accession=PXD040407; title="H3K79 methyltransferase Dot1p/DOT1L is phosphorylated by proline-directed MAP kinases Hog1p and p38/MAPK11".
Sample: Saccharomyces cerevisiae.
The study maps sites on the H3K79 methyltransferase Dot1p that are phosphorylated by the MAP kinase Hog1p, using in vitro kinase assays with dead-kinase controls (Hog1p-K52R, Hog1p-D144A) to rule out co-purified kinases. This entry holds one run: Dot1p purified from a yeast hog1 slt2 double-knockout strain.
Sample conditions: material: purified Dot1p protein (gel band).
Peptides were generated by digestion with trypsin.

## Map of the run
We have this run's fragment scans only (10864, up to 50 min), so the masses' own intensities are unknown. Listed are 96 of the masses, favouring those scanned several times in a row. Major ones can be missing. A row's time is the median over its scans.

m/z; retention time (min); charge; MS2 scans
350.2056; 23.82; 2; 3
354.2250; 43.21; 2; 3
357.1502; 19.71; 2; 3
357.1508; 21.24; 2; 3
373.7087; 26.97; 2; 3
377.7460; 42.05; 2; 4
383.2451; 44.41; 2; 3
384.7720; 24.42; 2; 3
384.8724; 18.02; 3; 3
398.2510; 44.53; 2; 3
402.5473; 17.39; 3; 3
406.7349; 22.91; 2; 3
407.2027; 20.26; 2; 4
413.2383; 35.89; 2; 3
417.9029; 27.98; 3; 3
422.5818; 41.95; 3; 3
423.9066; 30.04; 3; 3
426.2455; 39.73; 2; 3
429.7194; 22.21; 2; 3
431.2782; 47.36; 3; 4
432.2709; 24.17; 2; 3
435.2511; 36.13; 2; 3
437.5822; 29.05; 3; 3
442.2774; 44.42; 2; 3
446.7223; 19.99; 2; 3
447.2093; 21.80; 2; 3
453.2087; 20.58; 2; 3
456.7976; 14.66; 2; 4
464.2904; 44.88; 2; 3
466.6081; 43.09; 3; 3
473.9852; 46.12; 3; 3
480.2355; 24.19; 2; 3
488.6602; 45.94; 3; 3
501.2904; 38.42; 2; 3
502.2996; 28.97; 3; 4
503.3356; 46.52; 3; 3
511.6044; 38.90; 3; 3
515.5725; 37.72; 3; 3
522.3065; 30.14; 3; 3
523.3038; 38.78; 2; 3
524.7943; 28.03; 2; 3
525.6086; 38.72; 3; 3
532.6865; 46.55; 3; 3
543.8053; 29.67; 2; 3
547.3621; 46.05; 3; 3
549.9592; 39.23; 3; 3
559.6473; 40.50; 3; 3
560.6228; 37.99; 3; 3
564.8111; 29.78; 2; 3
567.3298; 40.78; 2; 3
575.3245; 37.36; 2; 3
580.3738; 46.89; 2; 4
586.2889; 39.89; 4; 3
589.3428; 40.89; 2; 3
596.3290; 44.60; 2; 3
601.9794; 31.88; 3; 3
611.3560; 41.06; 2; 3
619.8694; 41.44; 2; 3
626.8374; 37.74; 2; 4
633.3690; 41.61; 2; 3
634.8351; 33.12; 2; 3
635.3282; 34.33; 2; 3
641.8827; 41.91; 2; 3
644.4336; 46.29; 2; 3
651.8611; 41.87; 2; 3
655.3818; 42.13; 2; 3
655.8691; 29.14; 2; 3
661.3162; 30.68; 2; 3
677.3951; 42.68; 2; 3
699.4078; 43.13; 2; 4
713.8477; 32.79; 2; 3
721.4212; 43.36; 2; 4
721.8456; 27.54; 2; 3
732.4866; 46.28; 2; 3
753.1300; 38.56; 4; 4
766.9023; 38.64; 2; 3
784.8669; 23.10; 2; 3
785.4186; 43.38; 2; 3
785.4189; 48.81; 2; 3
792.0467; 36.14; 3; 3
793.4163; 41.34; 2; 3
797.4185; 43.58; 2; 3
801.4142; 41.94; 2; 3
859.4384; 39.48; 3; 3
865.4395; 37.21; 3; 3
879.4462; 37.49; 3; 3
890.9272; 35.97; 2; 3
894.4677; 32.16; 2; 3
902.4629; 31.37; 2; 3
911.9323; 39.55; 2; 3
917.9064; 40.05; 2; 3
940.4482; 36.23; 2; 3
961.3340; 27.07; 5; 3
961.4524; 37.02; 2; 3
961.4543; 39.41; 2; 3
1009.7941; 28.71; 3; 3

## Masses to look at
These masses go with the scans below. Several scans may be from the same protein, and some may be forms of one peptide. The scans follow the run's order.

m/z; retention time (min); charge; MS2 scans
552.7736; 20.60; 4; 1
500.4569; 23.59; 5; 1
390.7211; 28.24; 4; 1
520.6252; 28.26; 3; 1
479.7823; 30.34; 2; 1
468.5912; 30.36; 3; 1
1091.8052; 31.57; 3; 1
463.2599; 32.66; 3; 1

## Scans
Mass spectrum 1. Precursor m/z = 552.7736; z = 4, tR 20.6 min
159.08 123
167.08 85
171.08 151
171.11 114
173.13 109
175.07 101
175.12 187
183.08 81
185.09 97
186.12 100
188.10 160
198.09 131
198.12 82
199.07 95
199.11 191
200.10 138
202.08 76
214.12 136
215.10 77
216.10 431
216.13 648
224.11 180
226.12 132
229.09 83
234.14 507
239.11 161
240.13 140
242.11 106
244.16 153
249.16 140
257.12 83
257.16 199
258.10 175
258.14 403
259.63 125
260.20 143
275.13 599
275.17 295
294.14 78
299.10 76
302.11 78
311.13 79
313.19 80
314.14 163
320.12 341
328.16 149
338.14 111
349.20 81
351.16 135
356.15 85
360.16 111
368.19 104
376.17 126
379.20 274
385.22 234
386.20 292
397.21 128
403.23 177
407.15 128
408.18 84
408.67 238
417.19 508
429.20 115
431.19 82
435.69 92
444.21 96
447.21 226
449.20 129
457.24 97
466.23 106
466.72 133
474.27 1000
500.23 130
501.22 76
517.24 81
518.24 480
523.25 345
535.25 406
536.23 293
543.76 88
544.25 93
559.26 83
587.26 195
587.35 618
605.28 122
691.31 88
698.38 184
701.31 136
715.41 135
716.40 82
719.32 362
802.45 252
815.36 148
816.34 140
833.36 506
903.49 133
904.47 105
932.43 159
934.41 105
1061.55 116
Best hit: HHTAASNNVNTGTTSQIAQQK [99%]
Source protein: SAGA complex subunit NGG1 (NGG1, P32494)
Fragment matches:
| m/z | ion |
|---|---|
| 275.17 | y2 +QK |
| 403.23 | y3 +Q |
| 474.27 | y4 +A |
| 587.35 | y5 +I |
| 715.41 | y6 +Q |
| 802.45 | y7 +S |
| 903.49 | y8 +T |
| 1061.55 | y10 +GT |
| 275.13 | b2 +HH |
| 376.17 | b3 +T |
| 447.21 | b4 +A |
| 224.11 | b4^2 |
| 518.24 | b5 +A |
| 259.63 | b5^2 |
| 605.28 | b6 +S |
| 719.32 | b7 +N |
| 360.16 | b7^2 |
| 833.36 | b8 +N |
| 417.19 | b8^2 |
| 932.43 | b9 +V |
| 466.72 | b9^2 |
| 257.16 | y2-H2O |
| 258.14 | y2-NH3 |
| 385.22 | y3-H2O |
| 386.20 | y3-NH3 |
| 457.24 | y4-NH3 |
| 698.38 | y6-NH3 |
| 429.20 | b4-H2O |
| 215.10 | b4-H2O^2 |
| 587.26 | b6-H2O |
| 294.14 | b6-H2O^2 |
| 701.31 | b7-H2O |
| 351.16 | b7-H2O^2 |
| 815.36 | b8-H2O |
| 816.34 | b8-NH3 |
| 408.18 | b8-H2O^2 |
| 408.67 | b8-NH3^2 |
| 159.08 | int AS |
| 186.12 | int NV-CO |
| 188.10 | int NT-CO |
| 198.09 | int NT-H2O |
| 200.10 | int AQ |
| 202.08 | int SN |
| 214.12 | int NV |
| 216.10 | int NT |
| 229.09 | int NN |
| 239.11 | int HT |
| 257.12 | int QQ |
| 313.19 | int QIA |
| 328.16 | int NNV |

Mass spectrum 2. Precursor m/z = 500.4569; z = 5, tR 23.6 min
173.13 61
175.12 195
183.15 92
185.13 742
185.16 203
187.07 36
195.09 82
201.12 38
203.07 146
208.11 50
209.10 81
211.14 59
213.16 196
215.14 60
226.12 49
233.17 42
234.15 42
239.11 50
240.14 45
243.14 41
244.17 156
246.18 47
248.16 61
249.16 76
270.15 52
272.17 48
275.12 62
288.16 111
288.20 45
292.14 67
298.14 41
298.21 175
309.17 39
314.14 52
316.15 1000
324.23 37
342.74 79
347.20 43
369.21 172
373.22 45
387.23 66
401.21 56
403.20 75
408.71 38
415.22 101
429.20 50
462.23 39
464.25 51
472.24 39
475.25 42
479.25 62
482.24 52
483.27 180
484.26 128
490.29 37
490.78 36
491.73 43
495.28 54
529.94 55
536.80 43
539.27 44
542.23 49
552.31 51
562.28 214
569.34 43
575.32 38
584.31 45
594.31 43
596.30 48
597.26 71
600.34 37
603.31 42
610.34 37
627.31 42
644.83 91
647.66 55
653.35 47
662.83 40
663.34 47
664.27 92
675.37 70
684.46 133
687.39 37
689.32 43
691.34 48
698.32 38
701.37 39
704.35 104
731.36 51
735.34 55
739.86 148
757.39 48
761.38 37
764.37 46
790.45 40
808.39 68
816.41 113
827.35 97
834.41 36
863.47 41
Best hit: not identified

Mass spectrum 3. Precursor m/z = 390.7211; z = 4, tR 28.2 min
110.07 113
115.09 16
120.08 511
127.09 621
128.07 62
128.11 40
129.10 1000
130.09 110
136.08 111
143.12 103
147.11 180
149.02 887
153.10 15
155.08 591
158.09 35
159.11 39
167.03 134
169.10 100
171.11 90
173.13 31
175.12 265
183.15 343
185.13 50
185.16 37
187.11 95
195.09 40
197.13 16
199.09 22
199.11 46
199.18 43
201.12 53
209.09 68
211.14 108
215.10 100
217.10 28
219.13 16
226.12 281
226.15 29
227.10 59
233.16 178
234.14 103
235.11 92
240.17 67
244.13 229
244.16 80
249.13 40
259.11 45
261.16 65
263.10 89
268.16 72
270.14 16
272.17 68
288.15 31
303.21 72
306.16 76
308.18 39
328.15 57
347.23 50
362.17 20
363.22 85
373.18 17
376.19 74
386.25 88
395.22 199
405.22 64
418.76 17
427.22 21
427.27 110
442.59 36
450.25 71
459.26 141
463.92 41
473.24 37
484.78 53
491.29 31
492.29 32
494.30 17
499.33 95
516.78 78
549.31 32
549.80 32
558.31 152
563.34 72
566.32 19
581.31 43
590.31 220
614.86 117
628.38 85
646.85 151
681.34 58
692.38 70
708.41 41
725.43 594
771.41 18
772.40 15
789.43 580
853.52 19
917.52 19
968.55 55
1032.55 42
Best hit: IGPLFDKPEIM[+15.9949]KR [99%]
Source protein: SAGA complex subunit NGG1 (NGG1, P32494)
Fragment matches:
| m/z | ion |
|---|---|
| 175.12 | y1 +R |
| 303.21 | y2 +K |
| 450.25 | y3 +M[+15.9949] |
| 563.34 | y4 +I |
| 692.38 | y5 +E |
| 789.43 | y6 +P |
| 395.22 | y6^2 |
| 917.52 | y7 +K |
| 459.26 | y7^2 |
| 1032.55 | y8 +D |
| 516.78 | y8^2 |
| 590.31 | y9^2 +F |
| 646.85 | y10^2 +L |
| 463.92 | y11^3 +P |
| 171.11 | b2 +IG |
| 268.16 | b3 +P |
| 158.09 | y1-NH3 |
| 386.25 | y3-CH4SO |
| 499.33 | y4-CH4SO |
| 628.38 | y5-CH4SO |
| 725.43 | y6-CH4SO |
| 771.41 | y6-H2O |
| 772.40 | y6-NH3 |
| 363.22 | y6-CH4SO^2 |
| 853.52 | y7-CH4SO |
| 427.27 | y7-CH4SO^2 |
| 968.55 | y8-CH4SO |
| 484.78 | y8-CH4SO^2 |
| 558.31 | y9-CH4SO^2 |
| 581.31 | y9-H2O^2 |
| 614.86 | y10-CH4SO^2 |
| 153.10 | b2-H2O |
| 143.12 | a2 |
| 240.17 | a3 |
| 376.19 | int LFD |
| 473.24 | int PLFD |
| 120.08 | imm F |

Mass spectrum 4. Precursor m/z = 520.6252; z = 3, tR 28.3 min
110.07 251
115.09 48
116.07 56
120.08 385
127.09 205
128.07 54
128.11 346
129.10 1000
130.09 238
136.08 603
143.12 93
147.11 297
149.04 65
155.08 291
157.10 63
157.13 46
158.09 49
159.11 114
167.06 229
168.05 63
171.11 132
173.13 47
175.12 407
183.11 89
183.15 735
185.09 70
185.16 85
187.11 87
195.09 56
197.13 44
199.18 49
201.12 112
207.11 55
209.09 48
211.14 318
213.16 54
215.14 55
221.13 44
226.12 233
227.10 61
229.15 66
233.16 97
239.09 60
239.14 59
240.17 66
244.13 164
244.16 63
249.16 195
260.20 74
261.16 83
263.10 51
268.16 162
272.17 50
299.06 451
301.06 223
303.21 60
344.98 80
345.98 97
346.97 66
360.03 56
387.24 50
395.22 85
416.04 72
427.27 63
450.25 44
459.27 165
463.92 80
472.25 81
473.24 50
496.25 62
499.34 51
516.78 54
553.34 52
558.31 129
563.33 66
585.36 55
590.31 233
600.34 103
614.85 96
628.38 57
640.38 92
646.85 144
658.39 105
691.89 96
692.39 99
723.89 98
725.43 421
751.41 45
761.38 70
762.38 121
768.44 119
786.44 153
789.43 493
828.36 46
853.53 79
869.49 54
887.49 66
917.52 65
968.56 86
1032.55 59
The same neutral mass as scan 3, at another charge and at about the same time. The peaks in common include that scan's y6^2, y7, y7^2, y8, y8^2, y9^2, y10^2 and y11^3.
Best hit: IGPLFDKPEIM[+15.9949]KR [99%]
Source protein: SAGA complex subunit NGG1 (NGG1, P32494)
Fragment matches:
| m/z | ion |
|---|---|
| 175.12 | y1 +R |
| 303.21 | y2 +K |
| 450.25 | y3 +M[+15.9949] |
| 563.33 | y4 +I |
| 789.43 | y6 +PE |
| 395.22 | y6^2 |
| 917.52 | y7 +K |
| 459.27 | y7^2 |
| 1032.55 | y8 +D |
| 516.78 | y8^2 |
| 590.31 | y9^2 +F |
| 646.85 | y10^2 +L |
| 463.92 | y11^3 +P |
| 723.89 | y12^2 +G |
| 171.11 | b2 +IG |
| 268.16 | b3 +P |
| 158.09 | y1-NH3 |
| 499.34 | y4-CH4SO |
| 628.38 | y5-CH4SO |
| 725.43 | y6-CH4SO |
| 853.53 | y7-CH4SO |
| 427.27 | y7-CH4SO^2 |
| 968.56 | y8-CH4SO |
| 558.31 | y9-CH4SO^2 |
| 614.85 | y10-CH4SO^2 |
| 691.89 | y12-CH4SO^2 |
| 143.12 | a2 |
| 240.17 | a3 |
| 120.08 | imm F |
| 692.39 | y12-CH4SO^2 isotope |

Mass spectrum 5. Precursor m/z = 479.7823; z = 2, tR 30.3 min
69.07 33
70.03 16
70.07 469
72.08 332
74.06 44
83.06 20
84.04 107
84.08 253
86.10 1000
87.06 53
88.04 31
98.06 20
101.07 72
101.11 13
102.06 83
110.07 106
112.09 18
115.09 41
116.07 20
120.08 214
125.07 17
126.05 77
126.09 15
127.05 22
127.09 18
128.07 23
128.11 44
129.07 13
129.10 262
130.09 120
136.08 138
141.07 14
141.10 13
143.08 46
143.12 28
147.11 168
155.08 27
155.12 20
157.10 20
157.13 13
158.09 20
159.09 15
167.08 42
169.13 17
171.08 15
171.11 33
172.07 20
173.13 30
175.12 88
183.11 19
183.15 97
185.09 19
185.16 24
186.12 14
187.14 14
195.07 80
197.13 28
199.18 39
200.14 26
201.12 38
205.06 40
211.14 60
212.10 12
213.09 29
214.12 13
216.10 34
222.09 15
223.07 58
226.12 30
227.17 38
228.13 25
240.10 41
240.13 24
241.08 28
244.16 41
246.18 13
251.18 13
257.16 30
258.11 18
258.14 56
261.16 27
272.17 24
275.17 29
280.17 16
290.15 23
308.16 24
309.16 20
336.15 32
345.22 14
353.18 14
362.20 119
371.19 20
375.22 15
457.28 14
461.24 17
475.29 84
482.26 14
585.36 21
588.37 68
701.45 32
Best hit: not identified

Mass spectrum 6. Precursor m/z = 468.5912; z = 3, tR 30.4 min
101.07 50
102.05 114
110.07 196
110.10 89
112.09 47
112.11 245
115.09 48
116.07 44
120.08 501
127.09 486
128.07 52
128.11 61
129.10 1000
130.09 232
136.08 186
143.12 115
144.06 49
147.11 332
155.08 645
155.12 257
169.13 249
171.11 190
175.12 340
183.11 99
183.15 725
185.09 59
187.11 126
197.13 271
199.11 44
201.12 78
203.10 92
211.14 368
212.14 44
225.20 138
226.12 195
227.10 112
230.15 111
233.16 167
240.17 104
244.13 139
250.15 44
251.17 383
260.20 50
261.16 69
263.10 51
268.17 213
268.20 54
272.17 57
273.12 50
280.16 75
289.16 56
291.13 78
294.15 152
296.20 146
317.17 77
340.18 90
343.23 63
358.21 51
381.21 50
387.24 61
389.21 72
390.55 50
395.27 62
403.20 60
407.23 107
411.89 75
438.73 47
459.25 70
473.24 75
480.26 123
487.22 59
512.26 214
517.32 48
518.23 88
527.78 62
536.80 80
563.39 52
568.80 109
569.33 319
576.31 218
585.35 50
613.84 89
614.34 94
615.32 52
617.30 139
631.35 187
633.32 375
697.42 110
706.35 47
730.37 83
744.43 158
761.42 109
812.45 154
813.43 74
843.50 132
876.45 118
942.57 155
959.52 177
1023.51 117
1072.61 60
Against scan 4, the neutral mass is about 156.10 Da lighter. Shared peaks include scan 4's b2 and b3. Shifted by that mass, divided by the ion's charge: that scan's y2 to 147.11 (y1 here), y3 to 294.15 (y2 here), y4 to 407.23 (y3 here), y6 to 633.32 (y5 here), y6^2 to 317.17 (y5^2 here).
Best hit: IGPLFDKPEIM[+15.9949]K [99%]
Source protein: SAGA complex subunit NGG1 (NGG1, P32494)
Fragment matches:
| m/z | ion |
|---|---|
| 147.11 | y1 +K |
| 294.15 | y2 +M[+15.9949] |
| 407.23 | y3 +I |
| 633.32 | y5 +PE |
| 317.17 | y5^2 |
| 761.42 | y6 +K |
| 381.21 | y6^2 |
| 876.45 | y7 +D |
| 438.73 | y7^2 |
| 1023.51 | y8 +F |
| 512.26 | y8^2 |
| 568.80 | y9^2 +L |
| 411.89 | y10^3 +P |
| 171.11 | b2 +IG |
| 268.17 | b3 +P |
| 129.10 | y1-H2O |
| 130.09 | y1-NH3 |
| 230.15 | y2-CH4SO |
| 343.23 | y3-CH4SO |
| 569.33 | y5-CH4SO |
| 615.32 | y5-H2O |
| 697.42 | y6-CH4SO |
| 812.45 | y7-CH4SO |
| 959.52 | y8-CH4SO |
| 480.26 | y8-CH4SO^2 |
| 1072.61 | y9-CH4SO |
| 536.80 | y9-CH4SO^2 |
| 250.15 | b3-H2O |
| 143.12 | a2 |
| 240.17 | a3 |
| 340.18 | int PEI |
| 358.21 | int PLF |
| 473.24 | int PLFD |
| 487.22 | int PEIM[+15.9949] |
| 102.05 | imm E |
| 120.08 | imm F |

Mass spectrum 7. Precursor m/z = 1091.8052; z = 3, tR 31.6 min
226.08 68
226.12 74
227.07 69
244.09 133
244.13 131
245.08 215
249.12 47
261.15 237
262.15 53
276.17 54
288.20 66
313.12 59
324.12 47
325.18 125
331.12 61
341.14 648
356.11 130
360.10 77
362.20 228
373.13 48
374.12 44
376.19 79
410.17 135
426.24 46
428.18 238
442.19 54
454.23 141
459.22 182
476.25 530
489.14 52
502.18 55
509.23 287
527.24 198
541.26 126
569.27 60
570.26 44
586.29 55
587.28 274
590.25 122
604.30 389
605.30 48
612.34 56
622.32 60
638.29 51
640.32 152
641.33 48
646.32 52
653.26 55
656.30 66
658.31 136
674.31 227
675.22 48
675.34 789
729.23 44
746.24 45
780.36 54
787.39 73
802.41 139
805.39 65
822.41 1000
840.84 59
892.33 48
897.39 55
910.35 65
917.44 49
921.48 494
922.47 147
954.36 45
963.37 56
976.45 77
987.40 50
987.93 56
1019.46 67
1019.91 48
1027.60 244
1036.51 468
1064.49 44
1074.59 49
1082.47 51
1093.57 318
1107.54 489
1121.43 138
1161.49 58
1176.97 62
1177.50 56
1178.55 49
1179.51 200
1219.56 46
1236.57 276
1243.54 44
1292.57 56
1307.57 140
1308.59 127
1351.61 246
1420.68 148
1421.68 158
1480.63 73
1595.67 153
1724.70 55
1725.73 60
Best hit: IPNESVFKDM[+15.9949]DQEEDEDEADVFAQNTNK [99%]
Source protein: SAGA complex subunit NGG1 (NGG1, P32494)
Fragment matches:
| m/z | ion |
|---|---|
| 261.15 | y2 +NK |
| 362.20 | y3 +T |
| 476.25 | y4 +N |
| 604.30 | y5 +Q |
| 675.34 | y6 +A |
| 822.41 | y7 +F |
| 921.48 | y8 +V |
| 1036.51 | y9 +D |
| 1107.54 | y10 +A |
| 1236.57 | y11 +E |
| 1351.61 | y12 +D |
| 1480.63 | y13 +E |
| 1595.67 | y14 +D |
| 1724.70 | y15 +E |
| 325.18 | b3 +IPN |
| 454.23 | b4 +E |
| 541.26 | b5 +S |
| 787.39 | b7 +VF |
| 1292.57 | b11 |
| 897.39 | b15^2 |
| 1176.97 | b20^2 |
| 244.13 | y2-NH3 |
| 459.22 | y4-NH3 |
| 586.29 | y5-H2O |
| 587.28 | y5-NH3 |
| 658.31 | y6-NH3 |
| 805.39 | y7-NH3 |
| 1219.56 | y11-NH3 |
| 622.32 | b6-H2O |
| 638.29 | b11-NH3^2 |
| 426.24 | a4 |
| 226.08 | int NE-H2O |
| 227.07 | int ED-H2O |
| 244.09 | int NE |
| 245.08 | int ED |
| 276.17 | int FK |
| 313.12 | int NES-H2O |
| 331.12 | int NES |
| 341.14 | int PNE |
| 356.11 | int EED-H2O |
| 360.10 | int DED |
| 373.13 | int DQE |
| 374.12 | int EED |
| 428.18 | int PNES |
| 489.14 | int EDED |
| 502.18 | int DQEE |
| 527.24 | int PNESV |
| 674.31 | int PNESVF |

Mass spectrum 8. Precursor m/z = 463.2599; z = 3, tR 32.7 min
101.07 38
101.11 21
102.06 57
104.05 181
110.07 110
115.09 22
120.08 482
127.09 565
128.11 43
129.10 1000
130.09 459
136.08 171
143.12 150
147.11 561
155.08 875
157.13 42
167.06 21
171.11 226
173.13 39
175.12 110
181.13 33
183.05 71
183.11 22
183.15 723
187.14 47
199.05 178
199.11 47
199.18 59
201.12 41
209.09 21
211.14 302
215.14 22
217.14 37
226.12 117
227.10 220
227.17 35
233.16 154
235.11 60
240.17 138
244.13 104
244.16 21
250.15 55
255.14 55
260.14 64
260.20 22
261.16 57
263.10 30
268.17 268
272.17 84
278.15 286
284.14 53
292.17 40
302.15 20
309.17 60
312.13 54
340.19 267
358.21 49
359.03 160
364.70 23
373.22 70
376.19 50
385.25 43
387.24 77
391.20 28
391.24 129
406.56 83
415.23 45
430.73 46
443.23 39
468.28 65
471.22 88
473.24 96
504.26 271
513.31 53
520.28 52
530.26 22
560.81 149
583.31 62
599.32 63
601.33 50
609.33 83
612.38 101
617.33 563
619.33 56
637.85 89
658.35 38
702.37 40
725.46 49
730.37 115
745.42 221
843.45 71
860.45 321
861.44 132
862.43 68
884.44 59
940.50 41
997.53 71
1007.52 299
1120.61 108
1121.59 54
Compared with scan 6, the neutral mass is about 15.99 Da lighter. The peaks in common include scan 6's b2, b3 and y1. Shifted by that mass, divided by the ion's charge: that scan's y2 to 278.15, y3 to 391.24, y5 to 617.33, y5^2 to 309.17, y6 to 745.42.
Best hit: IGPLFDKPEIMK [99%]
Source protein: SAGA complex subunit NGG1 (NGG1, P32494)
Fragment matches:
| m/z | ion |
|---|---|
| 147.11 | y1 +K |
| 278.15 | y2 +M |
| 391.24 | y3 +I |
| 520.28 | y4 +E |
| 617.33 | y5 +P |
| 309.17 | y5^2 |
| 745.42 | y6 +K |
| 373.22 | y6^2 |
| 860.45 | y7 +D |
| 430.73 | y7^2 |
| 1007.52 | y8 +F |
| 504.26 | y8^2 |
| 1120.61 | y9 +L |
| 560.81 | y9^2 |
| 609.33 | y10^2 +P |
| 406.56 | y10^3 |
| 637.85 | y11^2 +G |
| 171.11 | b2 +IG |
| 268.17 | b3 +P |
| 997.53 | b9 |
| 129.10 | y1-H2O |
| 130.09 | y1-NH3 |
| 260.14 | y2-H2O |
| 599.32 | y5-H2O |
| 364.70 | y6-NH3^2 |
| 250.15 | b3-H2O |
| 143.12 | a2 |
| 240.17 | a3 |
| 127.09 | int GP-CO |
| 155.08 | int GP |
| 183.15 | int PL-CO |
| 199.11 | int PE-CO |
| 209.09 | int PE-H2O |
| 211.14 | int PL |
| 227.10 | int PE |
| 233.16 | int LF-CO |
| 235.11 | int FD-CO |
| 244.13 | int DK |
| 261.16 | int LF |
| 263.10 | int FD |
| 340.19 | int PEI |
| 358.21 | int PLF |
| 376.19 | int LFD |
| 391.20 | int FDK |
| 415.23 | int GPLF |
| 468.28 | int KPEI |
| 471.22 | int PEIM |
| 473.24 | int PLFD |
| 601.33 | int PLFDK |
| 101.11 | imm K |
| 102.06 | imm E |
| 104.05 | imm M |
| 120.08 | imm F |

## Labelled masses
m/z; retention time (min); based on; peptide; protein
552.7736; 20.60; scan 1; HHTAASNNVNTGTTSQIAQQK; NGG1
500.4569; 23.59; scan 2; unknown; -
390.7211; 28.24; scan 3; IGPLFDKPEIM[+15.9949]KR; NGG1
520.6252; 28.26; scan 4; IGPLFDKPEIM[+15.9949]KR; NGG1
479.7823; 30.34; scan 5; unknown; -
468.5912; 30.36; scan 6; IGPLFDKPEIM[+15.9949]K; NGG1
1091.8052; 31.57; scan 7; IPNESVFKDM[+15.9949]DQEEDEDEADVFAQNTNK; NGG1
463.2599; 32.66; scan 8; IGPLFDKPEIMK; NGG1

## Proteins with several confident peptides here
- Scans 1, 3, 4, 6, 7 and 8: 4 peptides of SAGA complex subunit NGG1 (NGG1, P32494). These scans cover residues 617-637 and 657-697 of its 702 residues.